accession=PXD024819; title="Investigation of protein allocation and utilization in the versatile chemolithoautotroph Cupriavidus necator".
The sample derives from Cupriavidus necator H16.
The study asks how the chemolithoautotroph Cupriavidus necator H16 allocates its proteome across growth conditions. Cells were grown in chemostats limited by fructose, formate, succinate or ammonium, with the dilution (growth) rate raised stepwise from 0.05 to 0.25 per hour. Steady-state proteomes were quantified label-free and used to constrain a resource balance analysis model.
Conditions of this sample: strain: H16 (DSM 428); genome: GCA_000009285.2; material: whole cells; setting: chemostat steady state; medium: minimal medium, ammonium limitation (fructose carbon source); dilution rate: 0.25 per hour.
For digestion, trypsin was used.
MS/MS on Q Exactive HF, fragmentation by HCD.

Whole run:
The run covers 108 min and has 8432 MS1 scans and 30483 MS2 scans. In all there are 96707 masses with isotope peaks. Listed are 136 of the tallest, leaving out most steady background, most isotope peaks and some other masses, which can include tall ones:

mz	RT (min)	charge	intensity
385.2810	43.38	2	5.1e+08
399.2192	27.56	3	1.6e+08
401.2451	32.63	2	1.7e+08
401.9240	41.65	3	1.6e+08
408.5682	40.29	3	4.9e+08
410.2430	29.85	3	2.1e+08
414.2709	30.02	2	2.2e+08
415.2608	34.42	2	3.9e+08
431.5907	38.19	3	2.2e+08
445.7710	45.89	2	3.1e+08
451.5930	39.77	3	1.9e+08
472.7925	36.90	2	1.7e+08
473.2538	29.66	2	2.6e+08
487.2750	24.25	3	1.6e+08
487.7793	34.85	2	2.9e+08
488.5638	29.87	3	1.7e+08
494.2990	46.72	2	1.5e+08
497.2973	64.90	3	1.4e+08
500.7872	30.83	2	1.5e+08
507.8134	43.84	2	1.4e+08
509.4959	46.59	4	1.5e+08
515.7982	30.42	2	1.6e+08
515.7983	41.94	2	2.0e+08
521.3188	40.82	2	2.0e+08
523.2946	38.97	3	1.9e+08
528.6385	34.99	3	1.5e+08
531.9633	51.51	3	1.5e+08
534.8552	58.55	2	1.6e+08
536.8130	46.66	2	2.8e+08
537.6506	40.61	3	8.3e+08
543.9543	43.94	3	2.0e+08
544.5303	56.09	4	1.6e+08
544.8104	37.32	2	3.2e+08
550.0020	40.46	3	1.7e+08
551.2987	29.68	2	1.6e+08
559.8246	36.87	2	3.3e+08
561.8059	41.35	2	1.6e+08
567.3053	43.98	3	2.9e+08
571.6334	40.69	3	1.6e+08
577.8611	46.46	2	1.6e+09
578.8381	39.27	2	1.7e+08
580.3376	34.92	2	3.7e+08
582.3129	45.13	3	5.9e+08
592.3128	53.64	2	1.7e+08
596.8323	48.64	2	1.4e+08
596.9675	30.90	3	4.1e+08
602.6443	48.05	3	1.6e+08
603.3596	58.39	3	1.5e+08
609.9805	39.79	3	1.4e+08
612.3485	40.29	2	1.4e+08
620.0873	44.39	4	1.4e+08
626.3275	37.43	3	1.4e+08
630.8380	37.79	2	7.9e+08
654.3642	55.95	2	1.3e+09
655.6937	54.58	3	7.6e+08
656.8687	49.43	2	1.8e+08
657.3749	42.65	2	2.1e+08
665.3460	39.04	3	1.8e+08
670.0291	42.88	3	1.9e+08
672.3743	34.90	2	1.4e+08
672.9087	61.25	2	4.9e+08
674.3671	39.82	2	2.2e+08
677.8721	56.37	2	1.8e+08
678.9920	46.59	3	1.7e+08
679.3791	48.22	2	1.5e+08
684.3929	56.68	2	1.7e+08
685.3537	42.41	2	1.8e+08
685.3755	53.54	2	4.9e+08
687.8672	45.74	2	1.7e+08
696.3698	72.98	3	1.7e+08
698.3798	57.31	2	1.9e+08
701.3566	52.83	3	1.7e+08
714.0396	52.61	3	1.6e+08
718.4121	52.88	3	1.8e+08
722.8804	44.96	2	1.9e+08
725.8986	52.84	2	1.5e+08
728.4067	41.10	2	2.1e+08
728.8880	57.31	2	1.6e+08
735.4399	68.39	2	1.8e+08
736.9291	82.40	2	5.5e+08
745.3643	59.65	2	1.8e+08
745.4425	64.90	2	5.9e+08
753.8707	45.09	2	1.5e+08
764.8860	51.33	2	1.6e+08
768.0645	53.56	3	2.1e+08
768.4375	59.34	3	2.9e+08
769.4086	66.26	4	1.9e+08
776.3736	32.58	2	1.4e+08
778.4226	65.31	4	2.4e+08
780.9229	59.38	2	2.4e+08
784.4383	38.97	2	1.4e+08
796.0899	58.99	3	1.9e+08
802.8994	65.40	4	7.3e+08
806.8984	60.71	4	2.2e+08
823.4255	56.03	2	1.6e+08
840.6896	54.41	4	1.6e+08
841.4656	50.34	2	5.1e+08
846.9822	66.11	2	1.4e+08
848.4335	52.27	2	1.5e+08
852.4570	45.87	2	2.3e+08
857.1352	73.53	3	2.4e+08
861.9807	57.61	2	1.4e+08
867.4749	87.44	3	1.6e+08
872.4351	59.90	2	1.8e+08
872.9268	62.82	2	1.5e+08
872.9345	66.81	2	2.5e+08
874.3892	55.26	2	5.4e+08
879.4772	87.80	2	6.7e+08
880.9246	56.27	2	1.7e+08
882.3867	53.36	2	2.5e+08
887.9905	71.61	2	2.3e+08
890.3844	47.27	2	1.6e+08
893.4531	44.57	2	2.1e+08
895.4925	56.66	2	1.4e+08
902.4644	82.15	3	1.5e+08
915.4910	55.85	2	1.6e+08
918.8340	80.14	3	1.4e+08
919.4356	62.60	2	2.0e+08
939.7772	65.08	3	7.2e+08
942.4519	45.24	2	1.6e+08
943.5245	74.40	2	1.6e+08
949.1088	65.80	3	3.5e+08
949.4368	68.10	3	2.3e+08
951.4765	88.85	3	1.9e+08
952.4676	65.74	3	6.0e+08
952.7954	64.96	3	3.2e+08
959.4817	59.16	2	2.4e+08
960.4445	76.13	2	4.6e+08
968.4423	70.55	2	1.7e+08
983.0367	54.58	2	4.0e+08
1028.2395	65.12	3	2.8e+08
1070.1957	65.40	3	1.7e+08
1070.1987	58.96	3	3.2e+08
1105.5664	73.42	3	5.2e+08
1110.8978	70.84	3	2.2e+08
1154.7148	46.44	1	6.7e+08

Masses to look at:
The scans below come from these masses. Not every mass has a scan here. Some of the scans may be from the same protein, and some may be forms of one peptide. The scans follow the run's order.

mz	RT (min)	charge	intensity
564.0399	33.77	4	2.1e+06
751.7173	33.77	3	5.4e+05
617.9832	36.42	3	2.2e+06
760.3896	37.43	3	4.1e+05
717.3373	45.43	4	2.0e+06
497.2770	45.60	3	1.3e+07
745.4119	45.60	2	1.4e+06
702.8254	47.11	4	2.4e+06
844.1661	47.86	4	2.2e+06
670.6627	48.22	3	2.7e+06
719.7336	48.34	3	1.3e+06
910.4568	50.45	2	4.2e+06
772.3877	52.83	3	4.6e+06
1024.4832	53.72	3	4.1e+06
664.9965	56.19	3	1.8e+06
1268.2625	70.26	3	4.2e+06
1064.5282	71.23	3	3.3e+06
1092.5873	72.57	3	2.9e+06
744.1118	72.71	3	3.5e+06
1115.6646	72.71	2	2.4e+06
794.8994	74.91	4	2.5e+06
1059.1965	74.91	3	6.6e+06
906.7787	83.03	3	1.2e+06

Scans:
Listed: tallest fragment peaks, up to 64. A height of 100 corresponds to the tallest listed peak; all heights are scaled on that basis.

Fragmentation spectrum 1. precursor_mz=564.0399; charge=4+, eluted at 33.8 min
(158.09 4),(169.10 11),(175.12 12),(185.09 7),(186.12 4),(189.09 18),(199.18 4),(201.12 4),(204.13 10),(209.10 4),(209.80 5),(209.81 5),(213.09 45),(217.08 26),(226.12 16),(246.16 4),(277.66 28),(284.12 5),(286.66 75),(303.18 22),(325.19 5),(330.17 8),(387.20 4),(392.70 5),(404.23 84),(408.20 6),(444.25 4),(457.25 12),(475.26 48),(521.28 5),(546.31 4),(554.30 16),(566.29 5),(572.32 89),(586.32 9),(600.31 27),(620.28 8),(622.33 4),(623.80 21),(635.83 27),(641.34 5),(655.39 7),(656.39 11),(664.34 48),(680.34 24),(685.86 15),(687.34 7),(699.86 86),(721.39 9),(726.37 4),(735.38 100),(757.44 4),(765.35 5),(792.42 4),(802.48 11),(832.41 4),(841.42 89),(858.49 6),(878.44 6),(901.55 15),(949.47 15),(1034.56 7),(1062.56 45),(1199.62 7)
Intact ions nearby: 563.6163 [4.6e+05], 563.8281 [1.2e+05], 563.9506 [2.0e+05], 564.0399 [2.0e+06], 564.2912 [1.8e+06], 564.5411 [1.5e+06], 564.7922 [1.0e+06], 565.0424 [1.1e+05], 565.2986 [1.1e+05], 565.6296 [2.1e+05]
What it could be:
- SGTRFDTLALHAGAAPDPATGAR: almost certain
From: O-Acetylhomoserine sulfhydrylase (metY1, Q0KC18)
Ions assigned: 175.12 [y1], 246.16 [y2], 303.18 [y3], 404.23 [y4], 475.26 [y5], 572.32 [y6], 286.66 [y6(2+)], 687.34 [y7], 392.70 [y8(2+)], 765.35 [b7], 878.44 [b8], 949.47 [b9], 1062.56 [b10], 1199.62 [b11], 600.31 [b11(2+)], 635.83 [b12(2+)], 664.34 [b13(2+)], 699.86 [b14(2+)], 735.38 [b15(2+)], 841.42 [b17(2+)], 158.09 [y1-17], 387.20 [y4-17], 457.25 [y5-18], 554.30 [y6-18], 277.66 [y6-18(2+)], 726.37 [b15-18(2+)], 832.41 [b17-18(2+)], 1034.56 [a10], 169.10 [internal AP], 185.09 [internal PD-28], 189.09 [internal DT-28], 209.10 [internal HA], 213.09 [internal PD], 217.08 [internal DT], 284.12 [internal APD], 330.17 [internal DTL]

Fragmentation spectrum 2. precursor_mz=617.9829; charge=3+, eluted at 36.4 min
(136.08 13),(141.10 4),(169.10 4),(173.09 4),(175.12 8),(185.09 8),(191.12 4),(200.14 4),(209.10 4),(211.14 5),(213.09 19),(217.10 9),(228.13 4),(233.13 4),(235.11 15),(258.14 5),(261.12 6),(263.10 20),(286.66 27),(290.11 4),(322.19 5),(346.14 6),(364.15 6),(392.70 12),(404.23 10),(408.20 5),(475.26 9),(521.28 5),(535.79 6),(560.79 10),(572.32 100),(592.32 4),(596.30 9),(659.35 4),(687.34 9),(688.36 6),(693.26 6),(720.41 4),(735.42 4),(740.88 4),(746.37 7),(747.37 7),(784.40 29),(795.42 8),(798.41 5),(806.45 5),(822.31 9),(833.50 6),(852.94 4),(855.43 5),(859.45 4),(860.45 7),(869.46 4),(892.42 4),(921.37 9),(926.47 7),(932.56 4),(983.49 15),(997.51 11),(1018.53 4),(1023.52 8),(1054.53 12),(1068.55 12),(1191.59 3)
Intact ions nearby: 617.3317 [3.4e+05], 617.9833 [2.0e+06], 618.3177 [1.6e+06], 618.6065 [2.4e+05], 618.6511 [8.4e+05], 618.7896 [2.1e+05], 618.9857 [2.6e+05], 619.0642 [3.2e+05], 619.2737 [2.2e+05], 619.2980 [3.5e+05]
Compared with scan 1, this peptide measures about 401.20 Da lighter. The peaks in common include that scan's y1, y4, y5, y6, y6(2+), y7 and y8(2+). Shifted by that mass: scan 1's b7 to 364.15 (b3 here), b11 to 798.41 (b7 here).
What it could be:
- FDTLALHAGAAPDPATGAR: almost certain
From: O-Acetylhomoserine sulfhydrylase (metY1, Q0KC18)
Ions assigned: 175.12 [y1], 404.23 [y4], 475.26 [y5], 572.32 [y6], 286.66 [y6(2+)], 687.34 [y7], 784.40 [y8], 392.70 [y8(2+)], 855.43 [y9], 983.49 [y11], 1054.53 [y12], 1191.59 [y13], 596.30 [y13(2+)], 688.36 [y15(2+)], 795.42 [y17(2+)], 852.94 [y18(2+)], 263.10 [b2], 364.15 [b3], 798.41 [b7], 869.46 [b8], 926.47 [b9], 997.51 [b10], 1068.55 [b11], 346.14 [b3-18], 235.11 [a2], 141.10 [internal AP-28], 169.10 [internal AP], 173.09 [internal AT], 185.09 [internal PD-28], 209.10 [internal HA], 213.09 [internal PD], 322.19 [internal ALH]
Further peaks fit a co-eluting peptide: LTHLPTGIVVEC(cam)QDDR (3+, m/z 618.31): 693.26 [y5], 720.41 [b7], 822.31 [y6], 921.37 [y7], 932.56 [b9]

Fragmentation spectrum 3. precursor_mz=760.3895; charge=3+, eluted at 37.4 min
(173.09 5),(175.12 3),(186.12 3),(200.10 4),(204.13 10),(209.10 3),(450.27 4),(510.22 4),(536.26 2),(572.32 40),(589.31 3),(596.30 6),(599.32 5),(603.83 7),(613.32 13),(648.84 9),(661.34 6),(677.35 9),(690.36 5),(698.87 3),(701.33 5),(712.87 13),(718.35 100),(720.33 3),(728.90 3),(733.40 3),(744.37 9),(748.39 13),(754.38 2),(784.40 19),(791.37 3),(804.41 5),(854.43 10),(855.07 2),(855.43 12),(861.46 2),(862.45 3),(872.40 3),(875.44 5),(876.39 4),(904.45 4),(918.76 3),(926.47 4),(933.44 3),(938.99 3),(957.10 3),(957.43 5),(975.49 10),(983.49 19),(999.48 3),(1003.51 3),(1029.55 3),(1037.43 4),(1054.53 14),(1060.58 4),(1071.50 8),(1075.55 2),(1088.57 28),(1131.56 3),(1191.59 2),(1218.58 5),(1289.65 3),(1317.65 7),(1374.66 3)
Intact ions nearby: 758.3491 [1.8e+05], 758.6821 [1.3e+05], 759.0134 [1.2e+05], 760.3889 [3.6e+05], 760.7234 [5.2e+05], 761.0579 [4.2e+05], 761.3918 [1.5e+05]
Compared with scan 1, the neutral mass is about 26.02 Da heavier. The peaks in common include that scan's y1 and y6. Moved by the same mass, divided by the ion's charge: that scan's b7 to 791.37, b8 to 904.45, b9 to 975.49, b10 to 1088.57, b11(2+) to 613.32.
What it could be:
- (+26)-SGTRFDTLALHAGAAPDPATGAR: about even
From: O-Acetylhomoserine sulfhydrylase (metY1, Q0KC18), if the peptide is right
Ions assigned: 175.12 [y1], 572.32 [y6], 784.40 [y8], 855.43 [y9], 926.47 [y10], 983.49 [y11], 1054.53 [y12], 1191.59 [y13], 596.30 [y13(2+)], 791.37 [b7], 904.45 [b8], 975.49 [b9], 1088.57 [b10], 613.32 [b11(2+)], 648.84 [b12(2+)], 677.35 [b13(2+)], 712.87 [b14(2+)], 748.39 [b15(2+)], 854.43 [b17(2+)], 1060.58 [a10], 754.38 [precursor-18(3+)], 173.09 [internal AT], 200.10 [internal AGA], 209.10 [internal HA]

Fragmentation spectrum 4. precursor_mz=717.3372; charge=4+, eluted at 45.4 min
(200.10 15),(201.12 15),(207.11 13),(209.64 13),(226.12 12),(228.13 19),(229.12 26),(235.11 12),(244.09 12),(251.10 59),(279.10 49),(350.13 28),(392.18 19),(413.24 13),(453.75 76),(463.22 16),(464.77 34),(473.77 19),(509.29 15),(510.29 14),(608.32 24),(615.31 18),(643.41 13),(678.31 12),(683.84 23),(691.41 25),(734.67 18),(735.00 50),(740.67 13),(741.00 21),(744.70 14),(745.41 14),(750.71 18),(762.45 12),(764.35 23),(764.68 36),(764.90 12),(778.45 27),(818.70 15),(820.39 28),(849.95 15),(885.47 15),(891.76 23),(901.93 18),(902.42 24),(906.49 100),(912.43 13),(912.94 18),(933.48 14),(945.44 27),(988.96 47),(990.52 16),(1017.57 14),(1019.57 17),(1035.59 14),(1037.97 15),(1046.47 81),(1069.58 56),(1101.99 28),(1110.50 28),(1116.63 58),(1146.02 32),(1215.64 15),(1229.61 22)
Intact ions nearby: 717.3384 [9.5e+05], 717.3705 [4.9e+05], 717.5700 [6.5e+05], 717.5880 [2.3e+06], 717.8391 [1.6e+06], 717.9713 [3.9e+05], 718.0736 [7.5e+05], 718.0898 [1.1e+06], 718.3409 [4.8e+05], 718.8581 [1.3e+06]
What it could be:
- ALIDYAQDSSYSWHC(cam)PGHSGGVAFLK: almost certain
From: Arginine/lysine/ornithine decarboxylase (ldcC, Q0K7L5)
Ions assigned: 691.41 [y7], 778.45 [y8], 1069.58 [y11], 1229.61 [y12], 615.31 [y12(2+)], 683.84 [y13(2+)], 820.39 [y15(2+)], 901.93 [y16(2+)], 945.44 [y17(2+)], 988.96 [y18(2+)], 1046.47 [y19(2+)], 1110.50 [y20(2+)], 740.67 [y20(3+)], 1146.02 [y21(2+)], 764.35 [y21(3+)], 818.70 [y22(3+)], 413.24 [b4], 1037.97 [y19-17(2+)], 1101.99 [y20-17(2+)], 228.13 [internal GVA], 350.13 [internal DYA], 392.18 [internal IDY], 463.22 [internal IDYA], 741.00 [y20(3+) isotope], 764.68 [y21(3+) isotope], 902.42 [y16(2+) isotope]

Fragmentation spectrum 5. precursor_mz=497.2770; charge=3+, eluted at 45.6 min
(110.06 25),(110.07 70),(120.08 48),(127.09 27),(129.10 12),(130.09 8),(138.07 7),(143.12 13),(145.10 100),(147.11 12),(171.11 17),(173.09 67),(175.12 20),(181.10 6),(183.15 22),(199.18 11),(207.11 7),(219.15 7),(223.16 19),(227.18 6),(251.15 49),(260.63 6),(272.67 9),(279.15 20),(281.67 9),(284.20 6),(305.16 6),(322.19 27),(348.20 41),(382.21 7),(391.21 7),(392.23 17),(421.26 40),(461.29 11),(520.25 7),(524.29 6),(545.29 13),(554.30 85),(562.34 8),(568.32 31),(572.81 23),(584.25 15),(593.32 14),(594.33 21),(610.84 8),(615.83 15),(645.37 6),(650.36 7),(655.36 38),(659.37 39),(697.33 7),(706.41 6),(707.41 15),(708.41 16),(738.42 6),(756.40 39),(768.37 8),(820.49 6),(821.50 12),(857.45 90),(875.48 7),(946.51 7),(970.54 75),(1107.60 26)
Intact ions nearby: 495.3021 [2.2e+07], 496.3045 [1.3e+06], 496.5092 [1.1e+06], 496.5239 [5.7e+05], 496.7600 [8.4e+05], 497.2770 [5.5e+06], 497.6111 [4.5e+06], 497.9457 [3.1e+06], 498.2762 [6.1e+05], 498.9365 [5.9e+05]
What it could be:
- ATPIHLTTSFVFR: almost certain
From: O-Acetylhomoserine sulfhydrylase (metY1, Q0KC18)
Ions assigned: 175.12 [y1], 322.19 [y2], 421.26 [y3], 568.32 [y4], 655.36 [y5], 756.40 [y6], 857.45 [y7], 970.54 [y8], 1107.60 [y9], 554.30 [y9(2+)], 610.84 [y10(2+)], 659.37 [y11(2+)], 173.09 [b2], 305.16 [y2-17], 545.29 [y9-18(2+)], 650.36 [y11-18(2+)], 145.10 [a2], 223.16 [internal IH-28], 251.15 [internal IH], 348.20 [internal PIH], 461.29 [internal PIHL], 562.34 [internal PIHLT], 110.07 [H immonium], 120.08 [F immonium]

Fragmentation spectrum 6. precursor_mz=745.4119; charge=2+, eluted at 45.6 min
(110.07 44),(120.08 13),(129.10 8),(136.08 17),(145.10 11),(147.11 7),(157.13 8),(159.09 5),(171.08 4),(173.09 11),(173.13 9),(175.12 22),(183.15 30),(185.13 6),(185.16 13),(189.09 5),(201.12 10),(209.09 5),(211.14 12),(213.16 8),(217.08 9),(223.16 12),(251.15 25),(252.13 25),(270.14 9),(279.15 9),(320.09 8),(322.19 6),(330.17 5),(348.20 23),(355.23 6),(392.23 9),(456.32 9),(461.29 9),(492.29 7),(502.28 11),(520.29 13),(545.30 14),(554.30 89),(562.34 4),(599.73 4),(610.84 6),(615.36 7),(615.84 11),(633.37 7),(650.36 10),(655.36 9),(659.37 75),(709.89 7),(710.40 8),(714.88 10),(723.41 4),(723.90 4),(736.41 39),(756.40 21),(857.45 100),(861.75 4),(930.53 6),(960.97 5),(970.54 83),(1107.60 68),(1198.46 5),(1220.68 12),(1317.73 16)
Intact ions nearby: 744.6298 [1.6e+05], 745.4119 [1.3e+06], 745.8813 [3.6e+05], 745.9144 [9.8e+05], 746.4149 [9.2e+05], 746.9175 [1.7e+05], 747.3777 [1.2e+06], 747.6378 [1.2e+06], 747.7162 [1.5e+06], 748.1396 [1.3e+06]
The same neutral mass as scan 5, at another charge and at about the same time. The peaks in common include scan 5's y5, y6, y7, y8, y9, y9(2+), y10(2+) and y11(2+).
What it could be:
- ATPIHLTTSFVFR: almost certain
From: O-Acetylhomoserine sulfhydrylase (metY1, Q0KC18)
Ions assigned: 175.12 [y1], 322.19 [y2], 655.36 [y5], 756.40 [y6], 857.45 [y7], 970.54 [y8], 1107.60 [y9], 554.30 [y9(2+)], 1220.68 [y10], 610.84 [y10(2+)], 1317.73 [y11], 659.37 [y11(2+)], 709.89 [y12(2+)], 173.09 [b2], 270.14 [b3], 520.29 [b5], 633.37 [b6], 545.30 [y9-18(2+)], 650.36 [y11-18(2+)], 252.13 [b3-18], 502.28 [b5-18], 615.36 [b6-18], 145.10 [a2], 492.29 [a5], 736.41 [precursor-18(2+)], 171.08 [internal TS-18], 183.15 [internal PI-28], 189.09 [internal TS], 211.14 [internal PI], 223.16 [internal IH-28], 251.15 [internal IH], 348.20 [internal PIH], 461.29 [internal PIHL], 562.34 [internal PIHLT], 110.07 [H immonium], 120.08 [F immonium], 710.40 [y12(2+) isotope]

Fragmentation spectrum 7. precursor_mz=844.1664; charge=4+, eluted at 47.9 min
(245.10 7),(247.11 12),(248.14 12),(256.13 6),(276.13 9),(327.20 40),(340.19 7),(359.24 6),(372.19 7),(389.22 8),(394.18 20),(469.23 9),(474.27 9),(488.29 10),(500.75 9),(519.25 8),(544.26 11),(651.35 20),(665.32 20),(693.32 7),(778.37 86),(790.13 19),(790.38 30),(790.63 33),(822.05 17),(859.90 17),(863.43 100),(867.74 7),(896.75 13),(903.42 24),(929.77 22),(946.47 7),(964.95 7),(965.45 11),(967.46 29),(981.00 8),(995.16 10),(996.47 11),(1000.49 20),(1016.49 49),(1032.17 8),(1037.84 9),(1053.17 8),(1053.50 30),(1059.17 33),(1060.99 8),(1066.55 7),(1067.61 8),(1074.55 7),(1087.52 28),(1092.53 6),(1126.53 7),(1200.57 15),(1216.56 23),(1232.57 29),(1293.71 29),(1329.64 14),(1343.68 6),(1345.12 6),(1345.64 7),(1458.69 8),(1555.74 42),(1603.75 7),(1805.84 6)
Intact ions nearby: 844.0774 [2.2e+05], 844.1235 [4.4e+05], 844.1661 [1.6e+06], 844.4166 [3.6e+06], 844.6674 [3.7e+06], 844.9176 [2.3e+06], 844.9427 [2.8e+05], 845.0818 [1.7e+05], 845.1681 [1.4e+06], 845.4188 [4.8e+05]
What it could be:
- VVQFLVSHPM(ox)VESVSYPELESHPDYELAR: almost certain
From: O-Acetylhomoserine sulfhydrylase (metY1, Q0KC18)
Ions assigned: 359.24 [y3], 488.29 [y4], 651.35 [y5], 863.43 [y7], 1000.49 [y8], 500.75 [y8(2+)], 1087.52 [y9], 544.26 [y9(2+)], 1216.56 [y10], 1329.64 [y11], 665.32 [y11(2+)], 1458.69 [y12], 1555.74 [y13], 778.37 [y13(2+)], 519.25 [y13(3+)], 859.90 [y14(2+)], 1805.84 [y15], 903.42 [y15(2+)], 996.47 [y17(2+)], 1060.99 [y18(2+)], 1232.57 [y21(2+)], 822.05 [y21(3+)], 867.74 [y22(3+)], 896.75 [y23(3+)], 929.77 [y24(3+)], 967.46 [y25(3+)], 1016.49 [y26(3+)], 1059.17 [y27(3+)], 327.20 [b3], 474.27 [b4], 1200.57 [y21-64(2+)], 245.10 [internal PM(ox)], 247.11 [internal M(ox)V], 248.14 [internal QF-28], 276.13 [internal QF], 340.19 [internal PEL], 389.22 [internal QFL], 469.23 [internal PELE], 693.32 [internal PELESH]

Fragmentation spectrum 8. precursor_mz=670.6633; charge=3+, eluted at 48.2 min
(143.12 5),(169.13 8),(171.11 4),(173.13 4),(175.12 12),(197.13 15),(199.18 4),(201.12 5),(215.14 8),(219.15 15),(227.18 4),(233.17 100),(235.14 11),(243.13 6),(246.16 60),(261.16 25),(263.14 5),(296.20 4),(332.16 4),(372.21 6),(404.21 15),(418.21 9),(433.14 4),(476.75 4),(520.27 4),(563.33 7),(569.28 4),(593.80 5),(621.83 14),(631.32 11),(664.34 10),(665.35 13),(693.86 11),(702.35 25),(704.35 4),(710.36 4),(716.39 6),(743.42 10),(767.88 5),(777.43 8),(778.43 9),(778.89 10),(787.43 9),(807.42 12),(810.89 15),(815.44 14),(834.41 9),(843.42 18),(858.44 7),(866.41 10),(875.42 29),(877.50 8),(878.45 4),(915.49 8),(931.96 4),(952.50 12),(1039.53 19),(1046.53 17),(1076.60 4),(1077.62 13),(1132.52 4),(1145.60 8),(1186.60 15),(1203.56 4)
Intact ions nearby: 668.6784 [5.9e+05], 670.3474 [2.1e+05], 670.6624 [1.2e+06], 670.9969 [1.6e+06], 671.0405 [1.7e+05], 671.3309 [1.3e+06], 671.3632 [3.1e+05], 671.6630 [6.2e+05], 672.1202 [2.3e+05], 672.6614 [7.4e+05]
What it could be:
- FIESM(ox)SLFSHLANVGDAR: almost certain
From: O-Acetylhomoserine sulfhydrylase (metY1, Q0KC18)
Ions assigned: 175.12 [y1], 246.16 [y2], 418.21 [y4], 631.32 [y6], 702.35 [y7], 815.44 [y8], 952.50 [y9], 476.75 [y9(2+)], 1039.53 [y10], 520.27 [y10(2+)], 1186.60 [y11], 593.80 [y11(2+)], 693.86 [y13(2+)], 810.89 [y15(2+)], 875.42 [y16(2+)], 931.96 [y17(2+)], 261.16 [b2], 778.89 [y15-64(2+)], 843.42 [y16-64(2+)], 866.41 [y16-18(2+)], 233.17 [a2], 173.13 [internal SL-28], 201.12 [internal SL], 215.14 [internal IE-28], 243.13 [internal IE]

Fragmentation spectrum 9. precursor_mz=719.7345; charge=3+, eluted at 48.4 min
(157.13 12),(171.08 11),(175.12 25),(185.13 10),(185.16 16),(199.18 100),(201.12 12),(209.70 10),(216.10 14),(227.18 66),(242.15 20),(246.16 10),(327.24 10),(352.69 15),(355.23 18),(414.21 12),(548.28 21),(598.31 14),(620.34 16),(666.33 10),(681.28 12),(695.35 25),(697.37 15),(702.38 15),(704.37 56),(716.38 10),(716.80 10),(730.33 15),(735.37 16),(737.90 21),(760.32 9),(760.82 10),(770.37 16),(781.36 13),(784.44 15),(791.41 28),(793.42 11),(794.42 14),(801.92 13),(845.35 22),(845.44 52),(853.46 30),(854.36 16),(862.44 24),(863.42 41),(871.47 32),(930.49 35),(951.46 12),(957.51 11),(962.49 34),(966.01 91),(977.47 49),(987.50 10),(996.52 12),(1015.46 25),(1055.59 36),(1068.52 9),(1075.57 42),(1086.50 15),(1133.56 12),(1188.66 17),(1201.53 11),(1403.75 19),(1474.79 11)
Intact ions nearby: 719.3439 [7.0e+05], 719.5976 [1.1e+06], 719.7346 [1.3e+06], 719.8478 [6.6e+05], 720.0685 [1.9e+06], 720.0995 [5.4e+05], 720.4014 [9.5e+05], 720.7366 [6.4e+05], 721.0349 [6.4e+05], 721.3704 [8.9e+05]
What it could be:
- LLAGLSQASQILVQDSETRK: almost certain
From: Arginine/lysine/ornithine decarboxylase (ldcC, Q0K7L5)
Ions assigned: 620.34 [y5], 735.37 [y6], 863.42 [y7], 962.49 [y8], 1075.57 [y9], 1188.66 [y10], 1403.75 [y12], 702.38 [y12(2+)], 1474.79 [y13], 737.90 [y13(2+)], 801.92 [y14(2+)], 845.44 [y15(2+)], 930.49 [y17(2+)], 966.01 [y18(2+)], 227.18 [b2], 355.23 [b4], 793.42 [y14-17(2+)], 957.51 [y18-17(2+)], 199.18 [a2], 327.24 [a4], 157.13 [internal LA-28], 185.13 [internal LA], 201.12 [internal LS], 216.10 [internal SQ], 242.15 [internal QI]

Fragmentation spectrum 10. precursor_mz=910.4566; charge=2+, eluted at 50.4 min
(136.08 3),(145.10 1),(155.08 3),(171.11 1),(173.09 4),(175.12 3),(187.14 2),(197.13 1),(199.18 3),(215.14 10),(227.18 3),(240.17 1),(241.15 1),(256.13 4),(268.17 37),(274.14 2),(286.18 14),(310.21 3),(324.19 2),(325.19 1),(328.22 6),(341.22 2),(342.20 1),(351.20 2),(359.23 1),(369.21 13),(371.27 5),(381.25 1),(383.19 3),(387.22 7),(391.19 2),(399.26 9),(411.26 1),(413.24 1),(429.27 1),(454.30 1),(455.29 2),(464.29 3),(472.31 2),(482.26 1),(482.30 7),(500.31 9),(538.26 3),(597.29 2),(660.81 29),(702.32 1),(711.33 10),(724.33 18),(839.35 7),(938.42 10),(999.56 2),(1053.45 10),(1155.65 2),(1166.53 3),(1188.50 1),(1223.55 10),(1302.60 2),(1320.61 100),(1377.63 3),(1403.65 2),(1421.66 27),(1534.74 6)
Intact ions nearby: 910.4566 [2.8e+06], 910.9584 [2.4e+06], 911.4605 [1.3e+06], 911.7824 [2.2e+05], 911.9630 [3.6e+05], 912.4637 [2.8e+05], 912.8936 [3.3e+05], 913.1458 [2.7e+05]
What it could be:
- ATIITPGLDVDGEFSER: almost certain
From: Arginine/lysine/ornithine decarboxylase (ldcC, Q0K7L5)
Ions assigned: 175.12 [y1], 391.19 [y3], 538.26 [y4], 724.33 [y6], 839.35 [y7], 938.42 [y8], 1053.45 [y9], 1166.53 [y10], 1223.55 [y11], 1320.61 [y12], 660.81 [y12(2+)], 1421.66 [y13], 711.33 [y13(2+)], 1534.74 [y14], 173.09 [b2], 286.18 [b3], 399.26 [b4], 500.31 [b5], 1302.60 [y12-18], 1403.65 [y13-18], 702.32 [y13-18(2+)], 155.08 [b2-18], 268.17 [b3-18], 381.25 [b4-18], 482.30 [b5-18], 145.10 [a2], 371.27 [a4], 472.31 [a5], 171.11 [internal GL], 187.14 [internal TI-28], 197.13 [internal TI-18], 199.18 [internal II-28], 215.14 [internal TI], 227.18 [internal II], 256.13 [internal TPG], 310.21 [internal TII-18], 328.22 [internal TII], 369.21 [internal ITPG], 383.19 [internal PGLD], 429.27 [internal TIIT], 482.26 [internal PGLDV], 597.29 [internal PGLDVD]

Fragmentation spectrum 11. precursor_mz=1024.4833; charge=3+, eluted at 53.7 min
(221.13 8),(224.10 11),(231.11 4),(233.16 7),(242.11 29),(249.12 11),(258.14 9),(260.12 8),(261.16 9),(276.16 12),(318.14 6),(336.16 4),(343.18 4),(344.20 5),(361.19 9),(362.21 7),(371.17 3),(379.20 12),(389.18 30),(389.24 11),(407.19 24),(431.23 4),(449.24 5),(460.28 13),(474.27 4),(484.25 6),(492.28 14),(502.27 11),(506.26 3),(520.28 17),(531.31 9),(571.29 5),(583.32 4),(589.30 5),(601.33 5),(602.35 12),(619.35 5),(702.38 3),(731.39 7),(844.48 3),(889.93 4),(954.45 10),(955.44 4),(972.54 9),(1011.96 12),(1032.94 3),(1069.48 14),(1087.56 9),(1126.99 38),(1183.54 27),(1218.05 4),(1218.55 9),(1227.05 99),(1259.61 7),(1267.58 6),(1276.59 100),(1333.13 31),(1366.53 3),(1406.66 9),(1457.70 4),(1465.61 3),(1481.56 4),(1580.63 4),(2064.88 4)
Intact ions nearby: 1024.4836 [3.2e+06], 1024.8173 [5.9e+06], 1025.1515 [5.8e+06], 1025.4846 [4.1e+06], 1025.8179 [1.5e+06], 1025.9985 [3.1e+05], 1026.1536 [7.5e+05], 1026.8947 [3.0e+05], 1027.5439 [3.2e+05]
What it could be:
- ASTFIVSIDDDEFTRDGDDQLEAAAIEK: almost certain
From: Arginine/lysine/ornithine decarboxylase (ldcC, Q0K7L5)
Ions assigned: 276.16 [y2], 389.24 [y3], 460.28 [y4], 531.31 [y5], 602.35 [y6], 731.39 [y7], 844.48 [y8], 972.54 [y9], 1087.56 [y10], 1259.61 [y12], 889.93 [y16(2+)], 954.45 [y17(2+)], 1011.96 [y18(2+)], 1069.48 [y19(2+)], 1126.99 [y20(2+)], 1183.54 [y21(2+)], 1227.05 [y22(2+)], 1276.59 [y23(2+)], 1333.13 [y24(2+)], 1406.66 [y25(2+)], 260.12 [b3], 407.19 [b4], 520.28 [b5], 619.35 [b6], 258.14 [y2-18], 1218.05 [y22-18(2+)], 1218.55 [y22-17(2+)], 1267.58 [y23-18(2+)], 242.11 [b3-18], 389.18 [b4-18], 502.27 [b5-18], 601.33 [b6-18], 379.20 [a4], 492.28 [a5], 221.13 [internal TF-28], 231.11 [internal TF-18], 233.16 [internal FI-28], 249.12 [internal TF], 261.16 [internal FI], 318.14 [internal STF-18], 336.16 [internal STF], 344.20 [internal TFI-18], 362.21 [internal TFI], 449.24 [internal STFI]

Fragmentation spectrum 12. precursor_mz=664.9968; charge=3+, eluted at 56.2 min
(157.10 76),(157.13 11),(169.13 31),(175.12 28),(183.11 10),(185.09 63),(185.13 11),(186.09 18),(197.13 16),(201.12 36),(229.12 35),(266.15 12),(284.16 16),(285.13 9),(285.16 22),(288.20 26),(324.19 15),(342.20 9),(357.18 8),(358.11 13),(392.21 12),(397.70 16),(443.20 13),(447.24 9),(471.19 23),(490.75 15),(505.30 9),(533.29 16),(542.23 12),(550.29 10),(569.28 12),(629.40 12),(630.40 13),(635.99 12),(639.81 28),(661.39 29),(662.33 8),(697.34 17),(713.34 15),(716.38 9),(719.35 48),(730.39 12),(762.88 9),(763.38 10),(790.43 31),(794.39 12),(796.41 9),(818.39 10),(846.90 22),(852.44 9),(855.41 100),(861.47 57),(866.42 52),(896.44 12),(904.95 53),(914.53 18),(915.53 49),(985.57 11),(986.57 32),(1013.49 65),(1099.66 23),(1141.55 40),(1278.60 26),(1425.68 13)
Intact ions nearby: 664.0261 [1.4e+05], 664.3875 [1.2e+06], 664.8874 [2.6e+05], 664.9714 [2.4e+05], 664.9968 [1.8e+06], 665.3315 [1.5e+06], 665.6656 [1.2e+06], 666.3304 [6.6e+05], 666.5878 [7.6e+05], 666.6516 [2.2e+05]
What it could be:
- SPVGQVFHQFFGENMLR: almost certain
From: Arginine/lysine/ornithine decarboxylase (ldcC, Q0K7L5)
Ions assigned: 175.12 [y1], 288.20 [y2], 533.29 [y4], 662.33 [y5], 719.35 [y6], 866.42 [y7], 1013.49 [y8], 1141.55 [y9], 1278.60 [y10], 639.81 [y10(2+)], 1425.68 [y11], 713.34 [y11(2+)], 762.88 [y12(2+)], 855.41 [y14(2+)], 904.95 [y15(2+)], 635.99 [y16(3+)], 185.09 [b2], 284.16 [b3], 852.44 [b8], 490.75 [b9(2+)], 818.39 [y13-17(2+)], 846.90 [y14-17(2+)], 896.44 [y15-17(2+)], 266.15 [b3-18], 157.10 [a2], 169.13 [internal PV-28], 186.09 [internal GQ], 197.13 [internal PV], 285.13 [internal FH], 285.16 [internal VGQ], 763.38 [y12(2+) isotope]
Further peaks fit a co-eluting peptide: EVLAGDIAAAVGLK (2+, m/z 663.89): 229.12 [b2], 342.20 [b3], 629.40 [y7], 914.53 [y10], 985.57 [y11]

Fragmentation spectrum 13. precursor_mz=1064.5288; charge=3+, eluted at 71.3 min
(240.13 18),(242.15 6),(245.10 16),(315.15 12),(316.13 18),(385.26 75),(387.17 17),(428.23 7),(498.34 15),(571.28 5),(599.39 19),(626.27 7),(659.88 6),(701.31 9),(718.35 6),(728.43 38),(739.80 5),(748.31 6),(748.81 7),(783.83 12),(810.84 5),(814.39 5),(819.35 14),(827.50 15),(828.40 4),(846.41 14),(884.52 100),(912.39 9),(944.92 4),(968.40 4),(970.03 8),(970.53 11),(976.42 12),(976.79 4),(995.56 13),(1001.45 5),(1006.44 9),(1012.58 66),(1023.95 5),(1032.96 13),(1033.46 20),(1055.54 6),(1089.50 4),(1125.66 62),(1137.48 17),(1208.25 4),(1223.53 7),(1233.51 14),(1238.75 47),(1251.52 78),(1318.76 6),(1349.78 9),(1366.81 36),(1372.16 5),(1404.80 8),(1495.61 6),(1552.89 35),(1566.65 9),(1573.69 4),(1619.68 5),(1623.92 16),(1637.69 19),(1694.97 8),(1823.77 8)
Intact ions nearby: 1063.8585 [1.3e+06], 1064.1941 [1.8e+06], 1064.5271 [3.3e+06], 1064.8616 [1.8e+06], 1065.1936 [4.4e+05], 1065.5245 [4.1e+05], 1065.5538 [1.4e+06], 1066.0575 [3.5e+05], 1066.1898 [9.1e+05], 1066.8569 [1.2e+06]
What it could be:
- EGLRDFGAC(cam)MNPM(ox)AAWQLLQGVETLPLR selected as M+2: almost certain
From: O-Acetylhomoserine sulfhydrylase (metY1, Q0KC18)
Ions assigned: 385.26 [y3], 498.34 [y4], 599.39 [y5], 728.43 [y6], 827.50 [y7], 884.52 [y8], 1012.58 [y9], 1125.66 [y10], 1238.75 [y11], 1366.81 [y12], 1552.89 [y13], 1623.92 [y14], 1694.97 [y15], 970.03 [y17(2+)], 571.28 [b5], 718.35 [b6], 846.41 [b8], 1006.44 [b9], 1137.48 [b10], 1251.52 [b11], 626.27 [b11(2+)], 1495.61 [b13], 748.31 [b13(2+)], 1566.65 [b14], 783.83 [b14(2+)], 1637.69 [b15], 819.35 [b15(2+)], 1823.77 [b16], 912.39 [b16(2+)], 976.42 [b17(2+)], 1032.96 [b18(2+)], 1089.50 [b19(2+)], 995.56 [y9-17], 1349.78 [y12-17], 828.40 [b8-18], 1233.51 [b11-18], 739.80 [b13-17(2+)], 1573.69 [b15-64], 1619.68 [b15-18], 810.84 [b15-17(2+)], 1023.95 [b18-18(2+)], 1223.53 [a11], 242.15 [internal QL], 245.10 [internal PM(ox)], 315.15 [internal WQ], 316.13 [internal PM(ox)A], 387.17 [internal PM(ox)AA], 428.23 [internal WQL], 701.31 [internal PM(ox)AAWQ], 748.81 [b13(2+) isotope], 970.53 [y17(2+) isotope], 1033.46 [b18(2+) isotope]

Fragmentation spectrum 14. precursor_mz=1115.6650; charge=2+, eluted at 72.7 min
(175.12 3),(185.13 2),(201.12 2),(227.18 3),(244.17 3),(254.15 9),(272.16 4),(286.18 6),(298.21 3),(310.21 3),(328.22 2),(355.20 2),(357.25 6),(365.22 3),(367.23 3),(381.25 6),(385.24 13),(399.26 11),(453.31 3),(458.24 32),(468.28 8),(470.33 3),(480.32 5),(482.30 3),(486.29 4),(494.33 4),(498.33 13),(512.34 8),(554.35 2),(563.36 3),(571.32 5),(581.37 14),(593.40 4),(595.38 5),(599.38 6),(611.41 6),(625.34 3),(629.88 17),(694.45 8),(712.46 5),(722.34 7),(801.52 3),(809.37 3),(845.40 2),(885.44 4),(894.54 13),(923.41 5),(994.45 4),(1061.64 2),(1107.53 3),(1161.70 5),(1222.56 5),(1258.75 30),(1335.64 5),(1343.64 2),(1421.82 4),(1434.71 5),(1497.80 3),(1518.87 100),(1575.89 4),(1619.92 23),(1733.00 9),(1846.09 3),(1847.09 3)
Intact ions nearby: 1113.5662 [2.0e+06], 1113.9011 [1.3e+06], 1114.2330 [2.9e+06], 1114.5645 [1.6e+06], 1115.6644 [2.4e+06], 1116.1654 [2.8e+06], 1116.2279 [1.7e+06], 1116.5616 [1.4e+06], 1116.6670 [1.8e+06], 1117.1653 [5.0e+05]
What it could be:
- VTAILLTPYPPGIPLLIPGER: almost certain
From: Arginine/lysine/ornithine decarboxylase (ldcC, Q0K7L5)
Ions assigned: 175.12 [y1], 458.24 [y4], 571.32 [y5], 894.54 [y8], 1161.70 [y11], 1258.75 [y12], 629.88 [y12(2+)], 1421.82 [y13], 1518.87 [y14], 1619.92 [y15], 1733.00 [y16], 1846.09 [y17], 201.12 [b2], 272.16 [b3], 385.24 [b4], 498.33 [b5], 611.41 [b6], 712.46 [b7], 254.15 [b3-18], 367.23 [b4-18], 480.32 [b5-18], 593.40 [b6-18], 694.45 [b7-18], 244.17 [a3], 357.25 [a4], 470.33 [a5], 185.13 [internal AI], 227.18 [internal IL], 286.18 [internal TAI], 298.21 [internal AIL], 310.21 [internal LLT-18], 328.22 [internal LLT], 365.22 [internal PPGI], 381.25 [internal GIPL], 399.26 [internal TAIL], 625.34 [internal PYPPGI], 1847.09 [y17 isotope]

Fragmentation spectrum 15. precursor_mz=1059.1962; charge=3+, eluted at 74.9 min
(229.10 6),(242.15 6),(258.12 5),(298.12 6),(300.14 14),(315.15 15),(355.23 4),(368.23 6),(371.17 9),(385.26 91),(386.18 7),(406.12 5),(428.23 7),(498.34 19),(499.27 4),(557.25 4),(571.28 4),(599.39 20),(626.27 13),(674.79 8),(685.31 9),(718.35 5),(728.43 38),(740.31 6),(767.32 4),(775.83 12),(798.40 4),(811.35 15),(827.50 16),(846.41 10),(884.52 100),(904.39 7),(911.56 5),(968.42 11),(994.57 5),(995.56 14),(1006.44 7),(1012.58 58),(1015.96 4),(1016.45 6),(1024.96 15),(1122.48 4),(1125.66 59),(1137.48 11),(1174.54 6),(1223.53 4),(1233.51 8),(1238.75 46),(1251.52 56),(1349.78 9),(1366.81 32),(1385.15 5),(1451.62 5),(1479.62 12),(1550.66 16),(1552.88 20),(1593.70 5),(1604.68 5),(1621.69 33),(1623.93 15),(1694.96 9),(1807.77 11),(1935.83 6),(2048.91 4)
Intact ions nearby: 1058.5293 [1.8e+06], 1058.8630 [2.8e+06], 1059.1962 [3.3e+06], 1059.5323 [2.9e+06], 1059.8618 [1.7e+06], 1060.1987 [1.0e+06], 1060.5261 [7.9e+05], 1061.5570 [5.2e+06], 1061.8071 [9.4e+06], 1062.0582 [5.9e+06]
What it could be:
- EGLRDFGAC(cam)MNPMAAWQLLQGVETLPLR selected as M+2: almost certain
From: O-Acetylhomoserine sulfhydrylase (metY1, Q0KC18)
Ions assigned: 385.26 [y3], 498.34 [y4], 599.39 [y5], 728.43 [y6], 827.50 [y7], 884.52 [y8], 1012.58 [y9], 1125.66 [y10], 1238.75 [y11], 1366.81 [y12], 1552.88 [y13], 1623.93 [y14], 1694.96 [y15], 571.28 [b5], 718.35 [b6], 846.41 [b8], 1006.44 [b9], 1137.48 [b10], 1251.52 [b11], 626.27 [b11(2+)], 674.79 [b12(2+)], 1479.62 [b13], 740.31 [b13(2+)], 1550.66 [b14], 775.83 [b14(2+)], 1621.69 [b15], 811.35 [b15(2+)], 1807.77 [b16], 904.39 [b16(2+)], 1935.83 [b17], 968.42 [b17(2+)], 2048.91 [b18], 1024.96 [b18(2+)], 368.23 [y3-17], 994.57 [y9-18], 995.56 [y9-17], 1349.78 [y12-17], 1233.51 [b11-18], 767.32 [b14-17(2+)], 1015.96 [b18-18(2+)], 1016.45 [b18-17(2+)], 1223.53 [a11], 1451.62 [a13], 1593.70 [a15], 229.10 [internal PM], 242.15 [internal QL], 258.12 [internal AW], 300.14 [internal PMA], 315.15 [internal WQ], 355.23 [internal QLL], 371.17 [internal PMAA], 386.18 [internal AWQ], 406.12 [internal C(cam)MN], 428.23 [internal WQL], 499.27 [internal AWQL], 557.25 [internal PMAAW], 685.31 [internal PMAAWQ]

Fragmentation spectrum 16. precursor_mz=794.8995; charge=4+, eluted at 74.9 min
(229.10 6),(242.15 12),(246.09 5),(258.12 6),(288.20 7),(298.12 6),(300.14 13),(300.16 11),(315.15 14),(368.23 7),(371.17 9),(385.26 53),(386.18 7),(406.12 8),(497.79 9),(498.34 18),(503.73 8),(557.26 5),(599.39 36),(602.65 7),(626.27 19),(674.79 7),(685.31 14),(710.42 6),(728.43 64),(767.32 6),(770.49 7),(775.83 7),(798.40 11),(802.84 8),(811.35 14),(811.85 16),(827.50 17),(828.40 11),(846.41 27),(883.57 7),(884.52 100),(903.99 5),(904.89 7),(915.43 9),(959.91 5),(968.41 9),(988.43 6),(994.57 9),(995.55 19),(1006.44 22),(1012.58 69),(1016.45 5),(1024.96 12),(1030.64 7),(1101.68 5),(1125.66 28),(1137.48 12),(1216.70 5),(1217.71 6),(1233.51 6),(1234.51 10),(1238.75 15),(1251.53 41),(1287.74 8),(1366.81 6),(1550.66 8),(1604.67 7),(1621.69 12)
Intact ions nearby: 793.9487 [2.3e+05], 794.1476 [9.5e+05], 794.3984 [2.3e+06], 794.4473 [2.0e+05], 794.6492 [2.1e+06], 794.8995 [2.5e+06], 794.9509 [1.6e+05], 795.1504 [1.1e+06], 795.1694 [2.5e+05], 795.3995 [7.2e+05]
What it could be:
- EGLRDFGAC(cam)MNPMAAWQLLQGVETLPLR selected as M+3: almost certain
From: O-Acetylhomoserine sulfhydrylase (metY1, Q0KC18)
Ions assigned: 288.20 [y2], 385.26 [y3], 498.34 [y4], 599.39 [y5], 728.43 [y6], 827.50 [y7], 884.52 [y8], 1012.58 [y9], 1125.66 [y10], 1238.75 [y11], 1366.81 [y12], 300.16 [b3], 846.41 [b8], 1006.44 [b9], 503.73 [b9(2+)], 1137.48 [b10], 1251.53 [b11], 626.27 [b11(2+)], 674.79 [b12(2+)], 1550.66 [b14], 775.83 [b14(2+)], 1621.69 [b15], 811.35 [b15(2+)], 968.41 [b17(2+)], 1024.96 [b18(2+)], 368.23 [y3-17], 710.42 [y6-18], 994.57 [y9-18], 995.55 [y9-17], 497.79 [y9-18(2+)], 828.40 [b8-18], 988.43 [b9-18], 1233.51 [b11-18], 1234.51 [b11-17], 767.32 [b14-17(2+)], 1604.67 [b15-17], 802.84 [b15-17(2+)], 959.91 [b17-17(2+)], 1016.45 [b18-17(2+)], 229.10 [internal PM], 242.15 [internal QL], 246.09 [internal MN], 258.12 [internal AW], 300.14 [internal PMA], 315.15 [internal WQ], 371.17 [internal PMAA], 386.18 [internal AWQ], 406.12 [internal C(cam)MN], 557.26 [internal PMAAW], 685.31 [internal PMAAWQ], 811.85 [b15(2+) isotope]

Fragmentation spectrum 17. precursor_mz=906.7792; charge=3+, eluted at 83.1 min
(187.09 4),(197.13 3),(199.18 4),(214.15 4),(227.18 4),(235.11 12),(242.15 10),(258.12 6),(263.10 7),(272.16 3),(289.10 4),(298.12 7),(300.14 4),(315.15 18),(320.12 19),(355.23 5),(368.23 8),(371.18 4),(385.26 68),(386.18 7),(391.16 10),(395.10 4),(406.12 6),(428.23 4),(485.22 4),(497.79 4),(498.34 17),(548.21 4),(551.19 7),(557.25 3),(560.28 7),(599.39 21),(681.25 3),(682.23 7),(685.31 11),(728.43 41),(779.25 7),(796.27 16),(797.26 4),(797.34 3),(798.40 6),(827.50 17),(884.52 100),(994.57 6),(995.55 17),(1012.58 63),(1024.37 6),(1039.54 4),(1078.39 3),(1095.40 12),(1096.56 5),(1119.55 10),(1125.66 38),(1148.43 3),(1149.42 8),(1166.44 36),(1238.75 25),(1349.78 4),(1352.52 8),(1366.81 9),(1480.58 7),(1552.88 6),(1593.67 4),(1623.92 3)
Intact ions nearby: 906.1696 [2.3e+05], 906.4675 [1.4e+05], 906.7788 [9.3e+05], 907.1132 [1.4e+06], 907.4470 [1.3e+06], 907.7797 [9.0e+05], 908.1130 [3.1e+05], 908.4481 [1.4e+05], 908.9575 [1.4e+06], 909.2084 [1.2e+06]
What it could be:
- DFGAC(cam)MNPMAAWQLLQGVETLPLR: almost certain
From: O-Acetylhomoserine sulfhydrylase (metY1, Q0KC18)
Ions assigned: 385.26 [y3], 498.34 [y4], 599.39 [y5], 728.43 [y6], 827.50 [y7], 884.52 [y8], 1012.58 [y9], 1125.66 [y10], 1238.75 [y11], 1366.81 [y12], 1552.88 [y13], 1623.92 [y14], 263.10 [b2], 320.12 [b3], 391.16 [b4], 551.19 [b5], 682.23 [b6], 796.27 [b7], 1024.37 [b9], 1095.40 [b10], 1166.44 [b11], 1352.52 [b12], 1480.58 [b13], 1593.67 [b14], 368.23 [y3-17], 994.57 [y9-18], 995.55 [y9-17], 497.79 [y9-18(2+)], 1349.78 [y12-17], 779.25 [b7-17], 1078.39 [b10-17], 1148.43 [b11-18], 1149.42 [b11-17], 235.11 [a2], 199.18 [internal LL-28], 214.15 [internal QL-28], 227.18 [internal LL], 242.15 [internal QL], 258.12 [internal AW], 289.10 [internal GAC(cam)], 300.14 [internal PMA], 315.15 [internal WQ], 355.23 [internal QLL], 371.18 [internal PMAA], 386.18 [internal AWQ], 406.12 [internal C(cam)MN], 428.23 [internal WQL], 557.25 [internal PMAAW], 685.31 [internal PMAAWQ]

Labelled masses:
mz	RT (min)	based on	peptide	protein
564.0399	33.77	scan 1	SGTRFDTLALHAGAAPDPATGAR	metY1
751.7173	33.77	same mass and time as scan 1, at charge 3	SGTRFDTLALHAGAAPDPATGAR	metY1
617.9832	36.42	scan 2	FDTLALHAGAAPDPATGAR	metY1
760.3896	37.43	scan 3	(+26)-SGTRFDTLALHAGAAPDPATGAR (uncertain)	metY1, if the peptide is right
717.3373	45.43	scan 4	ALIDYAQDSSYSWHC(cam)PGHSGGVAFLK	ldcC
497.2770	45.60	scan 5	ATPIHLTTSFVFR	metY1
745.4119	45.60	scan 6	ATPIHLTTSFVFR	metY1
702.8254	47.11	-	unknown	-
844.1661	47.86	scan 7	VVQFLVSHPM(ox)VESVSYPELESHPDYELAR	metY1
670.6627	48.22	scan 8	FIESM(ox)SLFSHLANVGDAR	metY1
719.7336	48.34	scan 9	LLAGLSQASQILVQDSETRK	ldcC
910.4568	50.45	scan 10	ATIITPGLDVDGEFSER	ldcC
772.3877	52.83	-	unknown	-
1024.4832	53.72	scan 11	ASTFIVSIDDDEFTRDGDDQLEAAAIEK	ldcC
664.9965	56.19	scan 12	SPVGQVFHQFFGENMLR	ldcC
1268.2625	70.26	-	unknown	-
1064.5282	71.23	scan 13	EGLRDFGAC(cam)MNPM(ox)AAWQLLQGVETLPLR selected as M+2	metY1
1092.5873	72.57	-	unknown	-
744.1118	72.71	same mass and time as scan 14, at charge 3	VTAILLTPYPPGIPLLIPGER	ldcC
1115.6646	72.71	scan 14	VTAILLTPYPPGIPLLIPGER	ldcC
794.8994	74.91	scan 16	EGLRDFGAC(cam)MNPMAAWQLLQGVETLPLR selected as M+3	metY1
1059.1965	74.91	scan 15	EGLRDFGAC(cam)MNPMAAWQLLQGVETLPLR selected as M+2	metY1
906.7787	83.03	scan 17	DFGAC(cam)MNPMAAWQLLQGVETLPLR	metY1

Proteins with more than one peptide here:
- Scans 1, 2, 5, 6, 7, 8, 13, 15, 16 and 17: 7 peptides of O-Acetylhomoserine sulfhydrylase (metY1, Q0KC18). These scans cover residues 2-37, 265-292, 303-331 and 356-373 of its 436 residues. Scan 3 may belong here too.
- Scans 4, 9, 10, 11, 12 and 14: 6 peptides of Arginine/lysine/ornithine decarboxylase (ldcC, Q0K7L5). These scans cover residues 57-84, 157-199, 399-418, 536-552 and 688-708 of its 757 residues.